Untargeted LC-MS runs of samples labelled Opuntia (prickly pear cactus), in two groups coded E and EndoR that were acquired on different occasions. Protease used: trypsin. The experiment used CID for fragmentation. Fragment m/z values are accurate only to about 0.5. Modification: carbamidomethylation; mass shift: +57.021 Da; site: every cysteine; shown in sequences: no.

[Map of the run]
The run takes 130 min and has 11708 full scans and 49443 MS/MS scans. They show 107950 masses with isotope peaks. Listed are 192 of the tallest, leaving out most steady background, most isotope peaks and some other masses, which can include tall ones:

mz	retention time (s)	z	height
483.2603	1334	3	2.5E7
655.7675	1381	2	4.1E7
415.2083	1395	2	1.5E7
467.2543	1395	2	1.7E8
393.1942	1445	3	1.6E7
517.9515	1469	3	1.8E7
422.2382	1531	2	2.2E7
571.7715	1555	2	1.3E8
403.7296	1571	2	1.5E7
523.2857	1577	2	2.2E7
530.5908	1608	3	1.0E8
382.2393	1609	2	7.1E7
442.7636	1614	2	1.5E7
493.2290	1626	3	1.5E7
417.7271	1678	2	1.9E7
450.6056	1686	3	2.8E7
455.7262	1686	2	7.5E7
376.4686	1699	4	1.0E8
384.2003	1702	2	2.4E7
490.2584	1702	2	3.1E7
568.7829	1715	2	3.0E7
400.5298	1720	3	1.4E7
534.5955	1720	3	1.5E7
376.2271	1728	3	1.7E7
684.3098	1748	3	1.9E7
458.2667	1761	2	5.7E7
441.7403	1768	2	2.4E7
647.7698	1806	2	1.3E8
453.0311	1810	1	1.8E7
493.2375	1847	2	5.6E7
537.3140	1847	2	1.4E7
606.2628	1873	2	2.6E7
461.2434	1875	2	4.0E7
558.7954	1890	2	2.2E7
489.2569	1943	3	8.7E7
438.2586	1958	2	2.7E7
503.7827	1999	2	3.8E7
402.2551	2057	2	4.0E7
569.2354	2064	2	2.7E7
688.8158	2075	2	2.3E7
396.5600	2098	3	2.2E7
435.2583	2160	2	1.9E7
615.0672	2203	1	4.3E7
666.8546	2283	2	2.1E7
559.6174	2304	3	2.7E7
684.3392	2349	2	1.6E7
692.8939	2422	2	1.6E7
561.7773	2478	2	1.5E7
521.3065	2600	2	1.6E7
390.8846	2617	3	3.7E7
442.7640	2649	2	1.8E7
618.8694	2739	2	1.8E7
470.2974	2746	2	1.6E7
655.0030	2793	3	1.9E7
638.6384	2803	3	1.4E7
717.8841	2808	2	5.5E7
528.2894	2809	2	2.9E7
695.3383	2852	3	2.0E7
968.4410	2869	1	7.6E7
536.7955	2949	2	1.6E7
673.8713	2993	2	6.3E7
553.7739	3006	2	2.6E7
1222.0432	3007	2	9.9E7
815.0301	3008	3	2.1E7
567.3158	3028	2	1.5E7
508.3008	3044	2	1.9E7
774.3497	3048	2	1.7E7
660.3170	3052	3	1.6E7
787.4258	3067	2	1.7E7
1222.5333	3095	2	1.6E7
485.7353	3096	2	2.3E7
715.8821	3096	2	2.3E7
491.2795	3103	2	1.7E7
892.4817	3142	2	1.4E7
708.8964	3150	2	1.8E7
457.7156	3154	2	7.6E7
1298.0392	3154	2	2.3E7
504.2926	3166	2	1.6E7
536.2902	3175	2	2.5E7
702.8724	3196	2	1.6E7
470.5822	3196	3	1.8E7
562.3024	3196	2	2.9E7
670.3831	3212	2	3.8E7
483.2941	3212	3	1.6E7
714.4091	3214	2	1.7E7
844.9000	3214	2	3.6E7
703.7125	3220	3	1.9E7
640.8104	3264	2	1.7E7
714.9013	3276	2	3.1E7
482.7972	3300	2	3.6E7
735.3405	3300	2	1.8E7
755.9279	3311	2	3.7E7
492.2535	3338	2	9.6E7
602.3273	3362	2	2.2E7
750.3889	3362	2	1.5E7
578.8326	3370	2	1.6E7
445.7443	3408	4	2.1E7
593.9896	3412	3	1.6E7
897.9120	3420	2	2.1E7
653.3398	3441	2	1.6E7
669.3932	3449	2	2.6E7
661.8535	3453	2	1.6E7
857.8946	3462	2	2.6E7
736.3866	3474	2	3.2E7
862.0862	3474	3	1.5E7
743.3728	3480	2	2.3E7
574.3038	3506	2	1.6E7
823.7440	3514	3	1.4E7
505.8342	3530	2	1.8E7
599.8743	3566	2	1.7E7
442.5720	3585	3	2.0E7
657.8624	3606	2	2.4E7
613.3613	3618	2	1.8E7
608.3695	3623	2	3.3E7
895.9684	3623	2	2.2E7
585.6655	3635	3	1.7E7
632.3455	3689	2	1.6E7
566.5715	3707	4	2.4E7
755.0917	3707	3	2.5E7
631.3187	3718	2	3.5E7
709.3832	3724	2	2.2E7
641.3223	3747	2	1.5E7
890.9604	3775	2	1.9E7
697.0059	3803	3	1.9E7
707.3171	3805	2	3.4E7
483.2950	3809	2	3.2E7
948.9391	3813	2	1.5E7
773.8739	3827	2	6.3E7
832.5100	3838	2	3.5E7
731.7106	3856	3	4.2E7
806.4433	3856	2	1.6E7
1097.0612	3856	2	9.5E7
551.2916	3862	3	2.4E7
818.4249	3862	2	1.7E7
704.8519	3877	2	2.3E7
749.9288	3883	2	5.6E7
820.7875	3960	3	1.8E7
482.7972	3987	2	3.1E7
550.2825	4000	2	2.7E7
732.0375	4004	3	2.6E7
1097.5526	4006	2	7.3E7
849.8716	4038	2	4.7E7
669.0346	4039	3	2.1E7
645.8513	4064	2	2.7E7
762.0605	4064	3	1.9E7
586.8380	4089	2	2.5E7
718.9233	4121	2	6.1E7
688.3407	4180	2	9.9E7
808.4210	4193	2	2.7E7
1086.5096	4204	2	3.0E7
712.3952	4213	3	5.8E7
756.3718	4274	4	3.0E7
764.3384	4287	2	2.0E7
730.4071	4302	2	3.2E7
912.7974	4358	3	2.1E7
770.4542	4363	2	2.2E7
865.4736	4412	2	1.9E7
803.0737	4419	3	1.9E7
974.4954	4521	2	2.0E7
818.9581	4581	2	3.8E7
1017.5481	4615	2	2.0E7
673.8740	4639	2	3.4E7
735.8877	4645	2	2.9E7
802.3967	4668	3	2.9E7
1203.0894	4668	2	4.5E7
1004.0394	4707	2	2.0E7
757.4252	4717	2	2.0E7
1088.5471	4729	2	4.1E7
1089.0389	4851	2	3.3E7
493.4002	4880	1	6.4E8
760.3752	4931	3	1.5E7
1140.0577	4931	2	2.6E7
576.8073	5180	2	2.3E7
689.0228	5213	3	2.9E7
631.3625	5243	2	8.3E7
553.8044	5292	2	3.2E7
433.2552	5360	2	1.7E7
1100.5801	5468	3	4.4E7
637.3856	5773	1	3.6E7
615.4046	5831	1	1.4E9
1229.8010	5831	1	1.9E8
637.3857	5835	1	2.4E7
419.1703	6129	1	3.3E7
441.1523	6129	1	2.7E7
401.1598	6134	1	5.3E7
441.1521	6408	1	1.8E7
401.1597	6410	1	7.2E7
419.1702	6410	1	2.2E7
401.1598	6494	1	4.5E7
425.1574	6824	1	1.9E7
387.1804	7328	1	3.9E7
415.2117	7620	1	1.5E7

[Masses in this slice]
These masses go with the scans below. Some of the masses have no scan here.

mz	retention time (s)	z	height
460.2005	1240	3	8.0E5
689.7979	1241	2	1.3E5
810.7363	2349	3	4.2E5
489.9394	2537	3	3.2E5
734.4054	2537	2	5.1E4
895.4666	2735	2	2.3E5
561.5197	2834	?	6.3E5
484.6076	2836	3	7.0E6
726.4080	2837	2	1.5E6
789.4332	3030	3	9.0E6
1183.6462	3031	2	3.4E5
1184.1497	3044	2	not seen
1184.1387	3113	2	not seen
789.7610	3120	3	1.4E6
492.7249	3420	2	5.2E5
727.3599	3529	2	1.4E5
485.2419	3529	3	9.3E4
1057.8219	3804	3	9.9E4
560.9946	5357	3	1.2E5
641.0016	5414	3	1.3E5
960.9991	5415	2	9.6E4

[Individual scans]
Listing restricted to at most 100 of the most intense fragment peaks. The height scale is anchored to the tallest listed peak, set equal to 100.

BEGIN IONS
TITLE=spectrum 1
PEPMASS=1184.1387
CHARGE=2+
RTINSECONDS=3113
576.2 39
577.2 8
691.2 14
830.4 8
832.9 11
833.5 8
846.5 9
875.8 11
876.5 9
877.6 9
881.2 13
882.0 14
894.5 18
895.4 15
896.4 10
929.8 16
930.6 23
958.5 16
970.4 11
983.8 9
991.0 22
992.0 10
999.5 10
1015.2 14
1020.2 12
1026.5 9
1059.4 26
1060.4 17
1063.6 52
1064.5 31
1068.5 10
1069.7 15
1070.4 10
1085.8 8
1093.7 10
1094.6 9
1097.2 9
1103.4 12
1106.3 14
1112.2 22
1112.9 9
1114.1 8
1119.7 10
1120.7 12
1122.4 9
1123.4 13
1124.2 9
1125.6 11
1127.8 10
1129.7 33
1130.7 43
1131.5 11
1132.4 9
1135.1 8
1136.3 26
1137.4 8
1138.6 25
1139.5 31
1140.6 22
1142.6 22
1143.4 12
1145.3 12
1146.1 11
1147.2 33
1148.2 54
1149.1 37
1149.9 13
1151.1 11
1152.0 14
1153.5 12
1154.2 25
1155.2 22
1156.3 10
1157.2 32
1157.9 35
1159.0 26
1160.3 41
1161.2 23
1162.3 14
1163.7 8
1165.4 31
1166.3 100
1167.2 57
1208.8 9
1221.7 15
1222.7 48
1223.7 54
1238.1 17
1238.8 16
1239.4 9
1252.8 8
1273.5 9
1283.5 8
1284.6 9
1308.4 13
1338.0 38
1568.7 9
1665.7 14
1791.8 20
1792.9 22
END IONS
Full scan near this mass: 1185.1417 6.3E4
Ranked matches: {"KIPIGPPPPPSGGLPGTLN[+0.9840]SDQAR": 0.95}
Explained peaks:
- 1063.6: y(22)^2+ or b(11)-H2O
- 576.2: y(5)
- 1059.4: y(10)
- 1138.6: b(12)
- 1792.9: b(19) isotope
- 1791.8: b(19)
- 1060.4: y(10) isotope
- 958.5: y(20)^2+
- 691.2: y(6)
- 1015.2: y(21)^2+
- 832.9: y(17)^2+
- 577.2: y(5) isotope

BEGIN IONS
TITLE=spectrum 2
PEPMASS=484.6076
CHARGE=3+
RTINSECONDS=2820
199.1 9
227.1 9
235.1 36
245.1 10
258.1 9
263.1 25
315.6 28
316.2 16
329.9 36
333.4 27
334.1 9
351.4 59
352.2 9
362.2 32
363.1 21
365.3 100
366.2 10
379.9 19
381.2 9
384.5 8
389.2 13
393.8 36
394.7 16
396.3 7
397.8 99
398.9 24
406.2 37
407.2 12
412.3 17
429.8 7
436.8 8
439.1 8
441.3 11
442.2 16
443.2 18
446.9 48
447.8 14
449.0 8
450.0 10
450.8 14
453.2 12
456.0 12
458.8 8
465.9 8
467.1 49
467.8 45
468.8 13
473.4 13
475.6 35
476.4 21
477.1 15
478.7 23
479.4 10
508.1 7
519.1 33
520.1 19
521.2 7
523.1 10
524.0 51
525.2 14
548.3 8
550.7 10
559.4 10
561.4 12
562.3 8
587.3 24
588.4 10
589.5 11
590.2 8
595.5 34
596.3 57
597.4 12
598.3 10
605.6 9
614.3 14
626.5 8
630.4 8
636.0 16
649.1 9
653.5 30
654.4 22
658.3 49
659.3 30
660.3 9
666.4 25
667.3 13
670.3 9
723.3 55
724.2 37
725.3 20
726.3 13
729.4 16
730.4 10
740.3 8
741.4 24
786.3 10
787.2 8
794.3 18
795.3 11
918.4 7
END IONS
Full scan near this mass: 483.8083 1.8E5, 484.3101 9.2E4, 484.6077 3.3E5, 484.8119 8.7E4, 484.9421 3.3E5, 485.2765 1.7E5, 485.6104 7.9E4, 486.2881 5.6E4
Ranked matches: {"YVKPAVAGFLMQK": 0.99}
Explained peaks:
- 365.3: b(7)^2+
- 397.8: y(7)^2+
- 723.3: y(6)
- 524.0: b(10)^2+
- 467.1: b(9)^2+
- 658.3: b(6)
- 406.2: y(3)
- 329.9: b(6)^2+
- 235.1: a(2)
- 393.8: b(8)^2+
- 595.5: y(11)^2+
- 519.1: y(4)
- 362.2: y(6)^2+
- 653.5: b(12)^2+
- 666.4: y(5)
- 263.1: b(2)
- 794.3: y(7)
- 729.4: b(7)
- 667.3: y(5) isotope
- 407.2: y(3) isotope
- 589.5: b(11)^2+
- 795.3: y(7) isotope
- 786.3: b(8)
- 245.1: b(2)-H2O or b(4)^2+
- 730.4: b(7) isotope
- 258.1: y(2)-NH3

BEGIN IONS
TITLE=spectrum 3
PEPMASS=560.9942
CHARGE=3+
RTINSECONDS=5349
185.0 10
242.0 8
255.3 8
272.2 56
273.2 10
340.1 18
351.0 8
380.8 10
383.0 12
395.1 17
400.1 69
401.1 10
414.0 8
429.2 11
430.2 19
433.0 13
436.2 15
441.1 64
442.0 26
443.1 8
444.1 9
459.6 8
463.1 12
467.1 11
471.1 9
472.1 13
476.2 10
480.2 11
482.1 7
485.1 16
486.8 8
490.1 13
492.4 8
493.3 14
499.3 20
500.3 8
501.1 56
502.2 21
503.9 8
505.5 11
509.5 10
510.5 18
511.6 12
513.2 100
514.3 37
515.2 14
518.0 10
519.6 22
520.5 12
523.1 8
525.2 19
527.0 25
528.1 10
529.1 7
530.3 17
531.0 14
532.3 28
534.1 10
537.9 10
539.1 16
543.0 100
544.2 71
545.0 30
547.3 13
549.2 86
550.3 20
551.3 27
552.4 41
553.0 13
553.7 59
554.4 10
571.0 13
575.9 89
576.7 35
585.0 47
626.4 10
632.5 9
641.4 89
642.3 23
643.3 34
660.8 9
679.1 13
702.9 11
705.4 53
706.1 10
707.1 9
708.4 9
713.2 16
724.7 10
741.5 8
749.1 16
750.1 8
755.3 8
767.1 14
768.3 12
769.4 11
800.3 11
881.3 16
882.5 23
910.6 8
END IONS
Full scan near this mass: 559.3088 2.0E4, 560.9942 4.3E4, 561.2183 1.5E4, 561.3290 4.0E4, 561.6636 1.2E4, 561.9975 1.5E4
Ranked matches: {"SPPLPYLLSSLLQPR": 0.90}
Explained peaks:
- 513.2: y(4)
- 575.9: b(11)-H2O^2+
- 641.4: b(12)^2+
- 400.1: y(3)
- 441.1: b(8)^2+
- 272.2: y(2)
- 705.4: b(13)^2+
- 585.0: b(11)^2+
- 514.3: y(4) isotope
- 395.1: b(4)
- 713.2: y(6)
- 881.3: b(8)
- 749.1: y(13)^2+
- 768.3: b(7)
- 800.3: y(7)
- 401.1: y(3) isotope
- 626.4: y(5)
- 185.0: b(2)
- 492.4: b(5)

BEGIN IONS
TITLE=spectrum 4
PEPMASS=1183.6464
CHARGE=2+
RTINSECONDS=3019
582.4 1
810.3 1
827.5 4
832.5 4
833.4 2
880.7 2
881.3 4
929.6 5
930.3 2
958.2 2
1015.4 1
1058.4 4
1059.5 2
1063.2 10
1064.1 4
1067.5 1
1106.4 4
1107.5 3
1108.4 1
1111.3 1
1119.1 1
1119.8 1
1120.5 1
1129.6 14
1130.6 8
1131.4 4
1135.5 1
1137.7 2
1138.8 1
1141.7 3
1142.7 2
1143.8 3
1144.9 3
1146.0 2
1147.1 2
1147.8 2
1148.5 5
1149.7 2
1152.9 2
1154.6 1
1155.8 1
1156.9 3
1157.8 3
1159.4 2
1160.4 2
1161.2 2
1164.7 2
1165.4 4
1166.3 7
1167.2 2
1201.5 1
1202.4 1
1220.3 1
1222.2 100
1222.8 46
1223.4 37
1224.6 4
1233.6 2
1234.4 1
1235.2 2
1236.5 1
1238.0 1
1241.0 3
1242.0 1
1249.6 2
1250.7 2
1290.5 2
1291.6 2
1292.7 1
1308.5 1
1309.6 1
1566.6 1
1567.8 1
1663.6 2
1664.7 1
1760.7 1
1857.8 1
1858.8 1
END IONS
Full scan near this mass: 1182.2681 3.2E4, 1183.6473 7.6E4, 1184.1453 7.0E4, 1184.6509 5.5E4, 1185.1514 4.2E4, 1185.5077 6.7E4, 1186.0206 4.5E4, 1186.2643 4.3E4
Ranked matches: {"KIPIGPPPPPSGGLPGTLNSDQAR": 0.90}
Explained peaks:
- 1063.2: y(22)^2+
- 929.6: y(19)^2+
- 1058.4: y(10)
- 832.5: y(17)^2+
- 958.2: y(20)^2+
- 1059.5: y(10) isotope

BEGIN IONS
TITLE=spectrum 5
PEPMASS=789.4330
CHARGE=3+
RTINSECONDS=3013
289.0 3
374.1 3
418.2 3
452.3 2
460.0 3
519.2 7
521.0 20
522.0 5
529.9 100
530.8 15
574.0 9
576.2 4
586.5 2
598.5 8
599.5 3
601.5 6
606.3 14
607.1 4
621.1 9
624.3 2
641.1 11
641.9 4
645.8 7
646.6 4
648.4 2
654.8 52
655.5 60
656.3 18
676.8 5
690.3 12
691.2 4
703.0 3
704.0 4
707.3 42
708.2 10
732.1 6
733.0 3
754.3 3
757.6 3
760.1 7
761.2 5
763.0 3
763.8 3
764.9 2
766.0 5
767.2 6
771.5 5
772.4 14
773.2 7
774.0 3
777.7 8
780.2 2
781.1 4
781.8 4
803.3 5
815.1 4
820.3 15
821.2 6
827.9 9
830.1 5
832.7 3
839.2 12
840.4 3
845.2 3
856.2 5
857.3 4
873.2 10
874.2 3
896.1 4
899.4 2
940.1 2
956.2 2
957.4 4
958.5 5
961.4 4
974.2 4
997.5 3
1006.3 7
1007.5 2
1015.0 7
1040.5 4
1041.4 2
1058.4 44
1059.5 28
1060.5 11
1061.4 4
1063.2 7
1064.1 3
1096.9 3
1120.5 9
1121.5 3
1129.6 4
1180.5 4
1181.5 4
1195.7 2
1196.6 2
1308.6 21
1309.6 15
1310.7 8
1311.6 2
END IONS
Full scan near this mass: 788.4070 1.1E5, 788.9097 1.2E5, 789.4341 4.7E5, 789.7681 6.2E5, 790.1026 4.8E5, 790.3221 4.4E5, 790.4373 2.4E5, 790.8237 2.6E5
Ranked matches: {"KIPIGPPPPPSGGLPGTLNSDQAR": 0.98}
Explained peaks:
- 529.9: y(10)^2+
- 654.8: b(14)^2+
- 1058.4: y(10)
- 1059.5: y(10) isotope
- 1308.6: b(14)
- 1309.6: b(14) isotope
- 772.4: a(8)
- 606.3: b(6)
- 839.2: b(18)^2+
- 690.3: y(6)
- 1120.5: b(12)-H2O
- 803.3: y(7)
- 691.2: y(6) isotope
- 607.1: b(6) isotope
- 576.2: y(5)
- 961.4: y(9)
- 1121.5: b(12)-H2O isotope
- 374.1: y(3)
- 1195.7: b(13)
- 452.3: b(4)

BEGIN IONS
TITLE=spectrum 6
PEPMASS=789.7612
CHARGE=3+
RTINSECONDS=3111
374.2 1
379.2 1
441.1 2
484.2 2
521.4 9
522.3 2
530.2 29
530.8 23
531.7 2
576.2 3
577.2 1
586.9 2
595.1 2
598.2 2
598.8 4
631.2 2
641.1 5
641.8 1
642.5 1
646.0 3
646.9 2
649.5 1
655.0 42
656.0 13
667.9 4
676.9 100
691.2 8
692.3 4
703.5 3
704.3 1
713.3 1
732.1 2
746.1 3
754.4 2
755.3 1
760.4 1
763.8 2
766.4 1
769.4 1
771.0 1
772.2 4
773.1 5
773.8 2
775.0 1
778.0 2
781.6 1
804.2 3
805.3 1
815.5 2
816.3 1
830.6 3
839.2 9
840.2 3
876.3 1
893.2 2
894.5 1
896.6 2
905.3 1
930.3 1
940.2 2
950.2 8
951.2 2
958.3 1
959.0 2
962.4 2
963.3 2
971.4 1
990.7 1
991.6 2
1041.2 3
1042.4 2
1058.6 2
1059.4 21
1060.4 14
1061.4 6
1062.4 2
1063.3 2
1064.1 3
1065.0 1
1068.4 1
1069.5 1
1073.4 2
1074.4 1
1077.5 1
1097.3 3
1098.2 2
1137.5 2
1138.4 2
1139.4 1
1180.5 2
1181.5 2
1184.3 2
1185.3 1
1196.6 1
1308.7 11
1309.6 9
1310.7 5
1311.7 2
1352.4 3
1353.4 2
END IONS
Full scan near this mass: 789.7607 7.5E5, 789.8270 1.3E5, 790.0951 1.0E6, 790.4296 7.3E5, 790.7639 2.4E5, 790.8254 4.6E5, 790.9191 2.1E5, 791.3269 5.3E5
The same neutral mass as scan 1, in a different charge state and at about the same time. Shared peaks include scan 1's b(12), y(5), y(6) and y(10).
Ranked matches: {"KIPIGPPPPPSGGLPGTLN[+0.9840]SDQAR": 0.95}
Explained peaks:
- 655.0: b(14)^2+
- 530.2: y(10)^2+
- 1059.4: y(10)
- 1060.4: y(10) isotope
- 1308.7: b(14)
- 839.2: b(18)^2+
- 1309.6: b(14) isotope
- 691.2: y(6)
- 692.3: y(6) isotope
- 1097.3: b(23)^2+
- 804.2: y(7)
- 576.2: y(5)
- 962.4: y(9)
- 1138.4: b(12)
- 963.3: y(9) isotope
- 1139.4: b(12) isotope
- 805.3: y(7) isotope
- 577.2: y(5) isotope

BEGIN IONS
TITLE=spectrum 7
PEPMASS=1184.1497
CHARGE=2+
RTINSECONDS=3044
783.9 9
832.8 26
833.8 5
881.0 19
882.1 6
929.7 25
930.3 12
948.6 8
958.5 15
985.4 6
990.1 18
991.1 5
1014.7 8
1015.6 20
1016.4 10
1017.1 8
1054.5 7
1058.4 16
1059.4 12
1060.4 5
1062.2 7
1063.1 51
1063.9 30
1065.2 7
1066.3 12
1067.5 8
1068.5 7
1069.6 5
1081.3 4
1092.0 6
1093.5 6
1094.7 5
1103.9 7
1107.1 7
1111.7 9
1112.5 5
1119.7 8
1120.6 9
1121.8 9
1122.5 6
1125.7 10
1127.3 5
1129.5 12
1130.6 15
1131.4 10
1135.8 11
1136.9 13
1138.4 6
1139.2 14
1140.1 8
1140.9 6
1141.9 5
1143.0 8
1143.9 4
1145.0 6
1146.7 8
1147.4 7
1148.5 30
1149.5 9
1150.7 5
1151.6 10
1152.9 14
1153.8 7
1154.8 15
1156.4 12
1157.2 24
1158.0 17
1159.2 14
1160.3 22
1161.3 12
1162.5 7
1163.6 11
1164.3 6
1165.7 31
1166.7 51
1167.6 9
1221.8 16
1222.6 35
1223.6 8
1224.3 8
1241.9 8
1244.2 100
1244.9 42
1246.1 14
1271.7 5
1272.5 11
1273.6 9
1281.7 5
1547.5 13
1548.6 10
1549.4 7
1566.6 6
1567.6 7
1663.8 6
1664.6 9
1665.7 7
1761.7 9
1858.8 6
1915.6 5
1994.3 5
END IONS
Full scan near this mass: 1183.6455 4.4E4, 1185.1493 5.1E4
Ranked matches: {"KIPIGPPPPPSGGLPGTLNSDQAR picked at isotope +1": 0.75, "anything else": 0.25}
Explained peaks:
- 1063.1: y(22)^2+
- 832.8: y(17)^2+
- 929.7: y(19)^2+
- 881.0: y(18)^2+
- 1058.4: y(10)
- 1059.4: y(10) isotope
- 1121.8: b(12)-NH3
- 1120.6: b(12)-H2O
- 783.9: y(16)^2+
- 1119.7: y(23)^2+
- 1014.7: y(21)^2+
- 1663.8: y(17)

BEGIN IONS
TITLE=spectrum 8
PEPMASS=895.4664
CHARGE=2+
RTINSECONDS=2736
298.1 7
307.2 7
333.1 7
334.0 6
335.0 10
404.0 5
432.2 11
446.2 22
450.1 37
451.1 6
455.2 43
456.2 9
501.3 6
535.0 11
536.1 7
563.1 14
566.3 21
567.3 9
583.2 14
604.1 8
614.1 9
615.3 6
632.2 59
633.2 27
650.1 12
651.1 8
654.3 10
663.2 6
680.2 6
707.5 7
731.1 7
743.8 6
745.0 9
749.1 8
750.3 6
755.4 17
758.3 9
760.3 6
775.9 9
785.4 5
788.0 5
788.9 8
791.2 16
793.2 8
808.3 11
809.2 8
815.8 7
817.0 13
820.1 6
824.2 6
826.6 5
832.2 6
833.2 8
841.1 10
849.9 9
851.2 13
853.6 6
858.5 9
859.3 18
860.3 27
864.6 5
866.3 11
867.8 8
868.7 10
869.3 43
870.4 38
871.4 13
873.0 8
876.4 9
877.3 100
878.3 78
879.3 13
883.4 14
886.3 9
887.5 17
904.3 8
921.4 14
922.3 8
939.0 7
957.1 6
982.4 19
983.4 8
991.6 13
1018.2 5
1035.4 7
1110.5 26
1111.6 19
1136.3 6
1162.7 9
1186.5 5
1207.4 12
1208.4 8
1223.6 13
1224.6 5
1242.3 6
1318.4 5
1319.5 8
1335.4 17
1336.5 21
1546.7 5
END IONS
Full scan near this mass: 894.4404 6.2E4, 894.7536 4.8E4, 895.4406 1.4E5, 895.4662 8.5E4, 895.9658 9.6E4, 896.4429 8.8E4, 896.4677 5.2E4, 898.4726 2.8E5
Ranked matches: {"FQQYLQINTAQPNPK": 0.99}
Explained peaks:
- 455.2: y(4)
- 869.3: y(8)
- 1110.5: y(10)
- 566.3: y(5)-NH3
- 982.4: y(9)
- 1111.6: y(10) isotope
- 755.4: y(7)
- 921.4: b(7)
- 583.2: y(5)
- 1223.6: y(11)
- 1207.4: b(10)
- 808.3: b(6)
- 654.3: y(6)
- 886.3: precursor-H2O^2+
- 456.2: y(4) isotope
- 1208.4: b(10) isotope
- 904.3: b(7)-NH3
- 983.4: y(9) isotope
- 922.3: b(7) isotope
- 1035.4: b(8)
- 680.2: b(5)
- 663.2: b(5)-NH3
- 1224.6: y(11) isotope
- 404.0: b(3)
- 1546.7: b(13)

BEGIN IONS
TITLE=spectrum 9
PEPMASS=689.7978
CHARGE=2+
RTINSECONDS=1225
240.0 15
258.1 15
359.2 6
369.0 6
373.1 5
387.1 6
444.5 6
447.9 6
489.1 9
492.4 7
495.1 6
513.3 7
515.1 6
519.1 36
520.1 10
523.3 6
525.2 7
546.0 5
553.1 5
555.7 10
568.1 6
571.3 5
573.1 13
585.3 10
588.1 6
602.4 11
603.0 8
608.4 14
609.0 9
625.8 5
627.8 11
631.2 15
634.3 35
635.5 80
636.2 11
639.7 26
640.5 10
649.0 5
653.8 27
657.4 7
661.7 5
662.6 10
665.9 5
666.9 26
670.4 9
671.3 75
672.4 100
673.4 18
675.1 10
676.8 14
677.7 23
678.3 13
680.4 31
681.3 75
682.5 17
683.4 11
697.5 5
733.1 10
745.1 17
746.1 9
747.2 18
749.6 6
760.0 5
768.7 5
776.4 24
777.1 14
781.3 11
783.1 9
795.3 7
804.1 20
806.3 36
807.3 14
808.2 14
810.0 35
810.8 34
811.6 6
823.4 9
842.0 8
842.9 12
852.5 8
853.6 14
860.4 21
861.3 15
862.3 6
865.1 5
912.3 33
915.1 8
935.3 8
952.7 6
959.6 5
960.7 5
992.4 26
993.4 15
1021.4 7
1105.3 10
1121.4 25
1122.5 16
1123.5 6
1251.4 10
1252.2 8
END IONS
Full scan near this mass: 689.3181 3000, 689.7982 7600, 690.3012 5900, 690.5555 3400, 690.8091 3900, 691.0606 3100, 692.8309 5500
Ranked matches: {"KEEGEGDDAWSR": 0.99}
Explained peaks:
- 806.3: y(7)
- 519.1: y(4)
- 634.3: y(5)
- 680.4: precursor-H2O^2+
- 992.4: y(9)
- 1121.4: y(10)
- 860.4: b(8)
- 1122.5: y(10) isotope
- 993.4: y(9) isotope
- 258.1: b(2)
- 240.0: b(2)-H2O
- 807.3: y(7) isotope
- 573.1: b(5)
- 520.1: y(4) isotope
- 935.3: y(8)
- 359.2: a(3)
- 387.1: b(3)
- 625.8: y(11)^2+

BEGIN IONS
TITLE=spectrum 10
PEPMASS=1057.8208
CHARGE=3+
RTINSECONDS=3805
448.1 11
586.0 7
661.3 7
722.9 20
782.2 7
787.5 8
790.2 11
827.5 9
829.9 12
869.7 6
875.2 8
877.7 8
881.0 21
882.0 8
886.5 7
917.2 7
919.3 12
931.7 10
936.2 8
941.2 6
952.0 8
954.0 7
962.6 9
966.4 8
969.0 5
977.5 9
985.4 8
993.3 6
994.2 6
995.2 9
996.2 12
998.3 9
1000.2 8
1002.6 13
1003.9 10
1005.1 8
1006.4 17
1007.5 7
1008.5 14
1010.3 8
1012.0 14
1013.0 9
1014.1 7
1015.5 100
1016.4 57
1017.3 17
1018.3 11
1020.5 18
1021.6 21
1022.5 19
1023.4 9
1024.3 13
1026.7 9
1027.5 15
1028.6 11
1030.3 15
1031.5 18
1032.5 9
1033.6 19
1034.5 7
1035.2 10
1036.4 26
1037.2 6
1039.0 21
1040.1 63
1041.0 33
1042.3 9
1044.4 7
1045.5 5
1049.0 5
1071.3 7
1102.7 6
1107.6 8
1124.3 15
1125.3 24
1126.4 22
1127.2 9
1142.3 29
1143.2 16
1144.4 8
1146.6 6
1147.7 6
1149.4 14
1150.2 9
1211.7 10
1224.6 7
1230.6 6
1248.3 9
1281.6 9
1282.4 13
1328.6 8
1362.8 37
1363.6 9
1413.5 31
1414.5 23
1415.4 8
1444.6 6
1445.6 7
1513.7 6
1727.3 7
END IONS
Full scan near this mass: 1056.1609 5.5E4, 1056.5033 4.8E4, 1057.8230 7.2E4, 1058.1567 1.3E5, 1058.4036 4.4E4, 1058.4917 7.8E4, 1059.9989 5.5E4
Ranked matches: {"GNWGTPTDEIAPETEEPVVETEENVTAEK": 0.90}
Explained peaks:
- 1015.5: y(18)^2+
- 1362.8: b(25)^2+
- 1413.5: b(26)^2+
- 1142.3: b(11)
- 722.9: y(13)^2+
- 1020.5: y(9)
- 1143.2: b(11) isotope
- 1012.0: b(19)^2+
- 1149.4: y(10)
- 919.3: y(8)
- 790.2: y(7)
- 448.1: y(4)
- 1150.2: y(10) isotope
- 962.6: b(18)^2+
- 1328.6: y(24)^2+
- 787.5: y(14)^2+
- 1107.6: y(20)^2+
- 1071.3: b(10)
- 661.3: y(6)
- 1445.6: y(13) isotope
- 1444.6: y(13)
- 1230.6: y(11)-H2O

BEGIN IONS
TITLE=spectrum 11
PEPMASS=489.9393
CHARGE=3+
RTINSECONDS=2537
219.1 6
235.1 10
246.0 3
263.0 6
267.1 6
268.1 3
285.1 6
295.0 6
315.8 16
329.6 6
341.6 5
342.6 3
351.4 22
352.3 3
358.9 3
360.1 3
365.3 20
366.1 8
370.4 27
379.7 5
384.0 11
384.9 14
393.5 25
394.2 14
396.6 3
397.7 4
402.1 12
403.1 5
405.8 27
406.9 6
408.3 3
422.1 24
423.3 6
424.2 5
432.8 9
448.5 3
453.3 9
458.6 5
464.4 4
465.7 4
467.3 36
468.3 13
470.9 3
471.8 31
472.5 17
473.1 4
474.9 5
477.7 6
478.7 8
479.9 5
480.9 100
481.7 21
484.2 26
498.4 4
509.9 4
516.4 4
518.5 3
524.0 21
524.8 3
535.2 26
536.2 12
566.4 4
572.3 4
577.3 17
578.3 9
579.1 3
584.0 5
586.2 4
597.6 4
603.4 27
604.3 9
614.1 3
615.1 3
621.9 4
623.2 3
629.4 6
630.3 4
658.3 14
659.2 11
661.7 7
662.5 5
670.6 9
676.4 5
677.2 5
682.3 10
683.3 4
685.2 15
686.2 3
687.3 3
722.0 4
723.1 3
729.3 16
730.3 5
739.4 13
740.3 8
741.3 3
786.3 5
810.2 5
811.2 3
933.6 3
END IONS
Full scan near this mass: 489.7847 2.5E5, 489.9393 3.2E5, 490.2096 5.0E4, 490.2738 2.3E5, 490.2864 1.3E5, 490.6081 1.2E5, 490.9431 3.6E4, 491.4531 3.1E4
Relative to scan 2, the neutral mass is about 16.00 Da heavier. Shared peaks include that scan's b(2), b(6), b(7), b(7)^2+, b(8), b(8)^2+, b(9)^2+ and b(10)^2+. Shifted by that mass, divided by the ion's charge: scan 2's y(3) to 422.1, y(4) to 535.2, y(5) to 682.3, y(6) to 739.4, y(6)^2+ to 370.4.
Ranked matches: {"YVKPAVAGFLM[+15.9949]QK": 0.99}
Explained peaks:
- 467.3: b(9)^2+
- 370.4: y(6)^2+
- 603.4: y(11)^2+
- 405.8: y(7)^2+
- 535.2: y(4)
- 393.5: b(8)^2+
- 422.1: y(3)
- 524.0: b(10)^2+
- 365.3: b(7)^2+
- 729.3: b(7)
- 384.9: b(8)-H2O^2+
- 658.3: b(6)
- 739.4: y(6)
- 536.2: y(4) isotope
- 682.3: y(5)
- 235.1: a(2)
- 263.0: b(2)
- 786.3: b(8)
- 730.3: b(7) isotope
- 683.3: y(5) isotope

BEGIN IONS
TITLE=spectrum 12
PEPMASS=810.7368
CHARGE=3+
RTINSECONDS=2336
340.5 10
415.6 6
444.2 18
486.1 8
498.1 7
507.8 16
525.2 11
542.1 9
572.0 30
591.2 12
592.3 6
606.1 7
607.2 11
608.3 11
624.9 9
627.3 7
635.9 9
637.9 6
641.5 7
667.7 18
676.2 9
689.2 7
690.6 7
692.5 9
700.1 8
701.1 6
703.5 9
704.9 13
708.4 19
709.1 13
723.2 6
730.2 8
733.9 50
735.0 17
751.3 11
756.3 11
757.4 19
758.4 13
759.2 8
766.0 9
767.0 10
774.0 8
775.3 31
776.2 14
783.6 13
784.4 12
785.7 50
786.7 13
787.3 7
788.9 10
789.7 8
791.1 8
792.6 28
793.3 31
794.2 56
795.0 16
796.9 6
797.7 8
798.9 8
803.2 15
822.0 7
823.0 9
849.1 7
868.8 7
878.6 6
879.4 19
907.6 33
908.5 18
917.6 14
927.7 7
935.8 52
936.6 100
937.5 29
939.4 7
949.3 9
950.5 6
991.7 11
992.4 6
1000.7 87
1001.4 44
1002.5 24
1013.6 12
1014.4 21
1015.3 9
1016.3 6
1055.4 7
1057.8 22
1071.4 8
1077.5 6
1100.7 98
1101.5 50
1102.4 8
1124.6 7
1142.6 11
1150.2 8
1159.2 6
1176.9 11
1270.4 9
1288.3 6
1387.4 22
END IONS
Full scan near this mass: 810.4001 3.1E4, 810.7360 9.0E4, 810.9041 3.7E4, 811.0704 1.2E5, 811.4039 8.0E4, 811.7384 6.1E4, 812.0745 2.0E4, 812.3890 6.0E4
Ranked matches: {"MVSIEGGEGGDQQPQIAAAATSGKK": 0.99}
Explained peaks:
- 1100.7: y(23)^2+
- 1000.7: y(21)^2+
- 935.8: y(20)^2+
- 785.7: y(16)^2+
- 907.6: y(19)^2+
- 572.0: y(12)^2+ or b(12)-H2O^2+
- 1014.4: b(11)-H2O
- 879.4: y(18)^2+
- 757.4: b(15)^2+ or y(15)^2+
- 803.2: b(8)
- 917.6: y(10)
- 591.2: y(6)
- 1142.6: y(12) or b(24)^2+
- 1015.3: b(11)-H2O isotope
- 635.9: y(13)^2+ or b(13)-H2O^2+
- 1150.2: y(24)^2+
- 700.1: y(14)^2+
- 1124.6: y(12)-H2O
- 592.3: y(6) isotope

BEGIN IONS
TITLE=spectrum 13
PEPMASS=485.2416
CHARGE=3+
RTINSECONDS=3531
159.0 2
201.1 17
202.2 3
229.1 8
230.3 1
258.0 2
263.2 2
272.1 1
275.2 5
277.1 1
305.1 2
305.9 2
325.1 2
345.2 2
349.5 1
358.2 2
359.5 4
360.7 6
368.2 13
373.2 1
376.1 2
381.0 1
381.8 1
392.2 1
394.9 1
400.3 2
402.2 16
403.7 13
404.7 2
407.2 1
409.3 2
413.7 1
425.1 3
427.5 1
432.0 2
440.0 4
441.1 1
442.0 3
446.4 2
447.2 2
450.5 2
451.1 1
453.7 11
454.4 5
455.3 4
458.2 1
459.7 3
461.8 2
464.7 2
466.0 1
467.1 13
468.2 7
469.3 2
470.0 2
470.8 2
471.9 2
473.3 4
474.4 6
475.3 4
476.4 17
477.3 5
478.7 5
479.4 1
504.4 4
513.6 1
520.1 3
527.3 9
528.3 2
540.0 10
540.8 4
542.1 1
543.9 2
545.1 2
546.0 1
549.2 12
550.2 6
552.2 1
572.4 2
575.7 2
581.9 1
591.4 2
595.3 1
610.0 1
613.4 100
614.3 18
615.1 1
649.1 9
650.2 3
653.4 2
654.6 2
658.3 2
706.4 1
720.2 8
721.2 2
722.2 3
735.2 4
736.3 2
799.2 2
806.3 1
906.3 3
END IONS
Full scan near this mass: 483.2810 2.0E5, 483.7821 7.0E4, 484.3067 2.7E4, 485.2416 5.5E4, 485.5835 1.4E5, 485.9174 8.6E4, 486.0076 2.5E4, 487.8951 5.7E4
Ranked matches: {"REDFVAWHHTR": 0.85, "anything else": 0.15}
Explained peaks:
- 201.1: b(3)^2+
- 453.7: y(7)^2+
- 527.3: y(8)^2+
- 649.1: y(10)^2+

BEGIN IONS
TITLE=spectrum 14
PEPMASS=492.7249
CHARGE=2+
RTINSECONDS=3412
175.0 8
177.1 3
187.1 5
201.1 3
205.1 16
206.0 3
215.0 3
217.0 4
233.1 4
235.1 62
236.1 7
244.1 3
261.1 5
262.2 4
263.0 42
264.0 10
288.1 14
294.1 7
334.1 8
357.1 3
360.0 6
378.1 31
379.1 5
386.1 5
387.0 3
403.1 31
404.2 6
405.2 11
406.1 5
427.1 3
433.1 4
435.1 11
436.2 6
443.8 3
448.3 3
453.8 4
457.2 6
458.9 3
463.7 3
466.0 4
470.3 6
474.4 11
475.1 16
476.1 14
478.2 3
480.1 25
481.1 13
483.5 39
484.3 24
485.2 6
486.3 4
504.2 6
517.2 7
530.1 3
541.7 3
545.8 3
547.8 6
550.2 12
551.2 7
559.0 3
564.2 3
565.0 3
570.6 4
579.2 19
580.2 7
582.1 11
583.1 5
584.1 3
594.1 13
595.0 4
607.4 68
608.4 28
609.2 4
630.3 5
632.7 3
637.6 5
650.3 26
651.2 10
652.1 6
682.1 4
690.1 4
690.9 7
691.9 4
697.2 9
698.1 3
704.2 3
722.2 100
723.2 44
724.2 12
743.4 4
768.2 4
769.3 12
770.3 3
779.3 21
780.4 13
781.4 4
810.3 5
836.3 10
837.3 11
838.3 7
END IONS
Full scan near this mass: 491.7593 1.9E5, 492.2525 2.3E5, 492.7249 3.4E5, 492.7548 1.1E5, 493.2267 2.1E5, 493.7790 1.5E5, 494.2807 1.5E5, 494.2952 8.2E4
Ranked matches: {"DFDGFDLR": 0.90}
Explained peaks:
- 722.2: y(6)
- 607.4: y(5)
- 235.1: a(2)
- 723.2: y(6) isotope
- 263.0: b(2)
- 483.5: precursor-H2O^2+
- 378.1: b(3)
- 403.1: y(3)
- 608.4: y(5) isotope
- 288.1: y(2)
- 550.2: y(4)
- 582.1: b(5)
- 435.1: b(4)
- 697.2: b(6)
- 175.0: y(1)
- 404.2: y(3) isotope
- 360.0: b(3)-H2O
- 379.1: b(3) isotope
- 583.1: b(5) isotope
- 810.3: b(7)
- 386.1: y(3)-NH3
- 564.2: b(5)-H2O
- 698.1: b(6) isotope

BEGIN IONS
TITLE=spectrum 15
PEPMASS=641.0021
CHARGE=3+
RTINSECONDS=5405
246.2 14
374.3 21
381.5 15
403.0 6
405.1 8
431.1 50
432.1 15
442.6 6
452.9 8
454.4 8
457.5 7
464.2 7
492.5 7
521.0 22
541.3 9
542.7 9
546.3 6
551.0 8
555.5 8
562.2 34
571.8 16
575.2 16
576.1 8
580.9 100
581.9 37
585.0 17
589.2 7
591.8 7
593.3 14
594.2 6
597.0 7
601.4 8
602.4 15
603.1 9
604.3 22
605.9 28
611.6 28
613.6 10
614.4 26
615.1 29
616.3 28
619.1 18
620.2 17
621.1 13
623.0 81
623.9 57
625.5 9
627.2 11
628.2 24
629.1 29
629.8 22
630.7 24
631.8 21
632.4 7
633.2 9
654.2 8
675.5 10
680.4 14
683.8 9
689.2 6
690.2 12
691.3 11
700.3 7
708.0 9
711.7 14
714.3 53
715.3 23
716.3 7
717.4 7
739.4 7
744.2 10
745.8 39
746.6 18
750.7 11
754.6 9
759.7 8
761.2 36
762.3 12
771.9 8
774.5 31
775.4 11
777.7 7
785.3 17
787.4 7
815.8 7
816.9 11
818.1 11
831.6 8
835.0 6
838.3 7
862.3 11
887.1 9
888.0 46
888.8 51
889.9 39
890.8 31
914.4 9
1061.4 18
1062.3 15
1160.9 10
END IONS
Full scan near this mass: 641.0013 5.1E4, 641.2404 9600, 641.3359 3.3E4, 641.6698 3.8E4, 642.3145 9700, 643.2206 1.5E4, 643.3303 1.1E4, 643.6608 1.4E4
Ranked matches: {"AAFDPLVAEFVAQMGQVK": 0.99}
Explained peaks:
- 580.9: b(11)^2+
- 714.3: b(7)
- 431.1: y(4)
- 888.0: b(17)^2+
- 745.8: b(14)^2+
- 761.2: y(7)
- 562.2: y(5)
- 774.5: b(15)^2+
- 615.1: b(6)
- 715.3: b(7) isotope
- 604.3: y(11)^2+
- 1061.4: b(10)
- 785.3: b(8)
- 571.8: b(11)-H2O^2+
- 1062.3: b(10) isotope
- 432.1: y(4) isotope
- 246.2: y(2)
- 680.4: b(13)^2+
- 762.3: y(7) isotope
- 690.2: y(6)
- 744.2: y(7)-NH3
- 654.2: y(12)^2+
- 405.1: b(4)
- 838.3: b(16)^2+
- 457.5: b(9)^2+

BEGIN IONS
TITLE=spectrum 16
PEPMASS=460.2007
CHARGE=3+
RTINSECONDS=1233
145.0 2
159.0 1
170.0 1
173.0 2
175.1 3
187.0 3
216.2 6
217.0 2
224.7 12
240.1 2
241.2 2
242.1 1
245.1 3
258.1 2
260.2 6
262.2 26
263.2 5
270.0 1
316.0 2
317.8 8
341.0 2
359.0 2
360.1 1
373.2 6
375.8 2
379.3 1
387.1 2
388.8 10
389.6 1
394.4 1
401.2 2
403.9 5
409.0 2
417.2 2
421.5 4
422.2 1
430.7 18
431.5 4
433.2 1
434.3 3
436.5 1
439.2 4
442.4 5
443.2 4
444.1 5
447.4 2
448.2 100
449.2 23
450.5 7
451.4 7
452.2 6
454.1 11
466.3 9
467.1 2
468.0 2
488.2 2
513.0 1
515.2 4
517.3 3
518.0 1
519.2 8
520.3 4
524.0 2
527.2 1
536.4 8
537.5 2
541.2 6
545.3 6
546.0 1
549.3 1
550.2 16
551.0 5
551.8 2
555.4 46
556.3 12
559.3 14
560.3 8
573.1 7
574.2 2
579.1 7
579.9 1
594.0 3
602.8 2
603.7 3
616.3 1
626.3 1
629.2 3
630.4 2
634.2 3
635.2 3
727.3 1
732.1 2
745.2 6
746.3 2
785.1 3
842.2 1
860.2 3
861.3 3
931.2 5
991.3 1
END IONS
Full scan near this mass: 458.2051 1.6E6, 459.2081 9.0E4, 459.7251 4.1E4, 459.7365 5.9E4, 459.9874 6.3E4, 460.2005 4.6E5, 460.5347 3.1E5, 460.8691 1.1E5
The same neutral mass as scan 9, in a different charge state and at about the same time. The peaks in common include that scan's b(8), y(4) and y(5).
Ranked matches: {"KEEGEGDDAWSR": 0.99}
Explained peaks:
- 448.2: y(3)
- 262.2: y(2)
- 449.2: y(3) isotope
- 430.7: b(8)^2+
- 550.2: b(10)-H2O^2+
- 559.3: b(10)^2+
- 224.7: y(3)^2+
- 454.1: precursor-H2O^3+
- 466.3: b(9)^2+
- 519.2: y(4)
- 373.2: b(7)^2+
- 745.2: b(7)
- 931.2: b(9)
- 444.1: b(4)
- 860.2: b(8)
- 634.2: y(5)
- 175.1: y(1)
- 245.1: y(2)-NH3
- 602.8: b(11)^2+
- 746.3: b(7) isotope

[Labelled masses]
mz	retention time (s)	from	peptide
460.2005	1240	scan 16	KEEGEGDDAWSR
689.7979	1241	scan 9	KEEGEGDDAWSR
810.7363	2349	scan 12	MVSIEGGEGGDQQPQIAAAATSGKK
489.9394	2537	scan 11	YVKPAVAGFLM[+15.9949]QK
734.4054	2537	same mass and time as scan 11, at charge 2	YVKPAVAGFLM[+15.9949]QK
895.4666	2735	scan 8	FQQYLQINTAQPNPK
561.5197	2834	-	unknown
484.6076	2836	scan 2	YVKPAVAGFLMQK
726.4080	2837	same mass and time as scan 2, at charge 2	YVKPAVAGFLMQK
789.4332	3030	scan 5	KIPIGPPPPPSGGLPGTLNSDQAR
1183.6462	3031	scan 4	KIPIGPPPPPSGGLPGTLNSDQAR
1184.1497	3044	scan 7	KIPIGPPPPPSGGLPGTLNSDQAR picked at isotope +1 (uncertain)
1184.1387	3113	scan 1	KIPIGPPPPPSGGLPGTLN[+0.9840]SDQAR
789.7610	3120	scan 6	KIPIGPPPPPSGGLPGTLN[+0.9840]SDQAR
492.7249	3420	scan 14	DFDGFDLR
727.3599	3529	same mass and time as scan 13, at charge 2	REDFVAWHHTR
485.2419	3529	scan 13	REDFVAWHHTR
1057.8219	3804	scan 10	GNWGTPTDEIAPETEEPVVETEENVTAEK
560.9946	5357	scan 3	SPPLPYLLSSLLQPR
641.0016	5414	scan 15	AAFDPLVAEFVAQMGQVK
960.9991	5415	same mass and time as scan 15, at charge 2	AAFDPLVAEFVAQMGQVK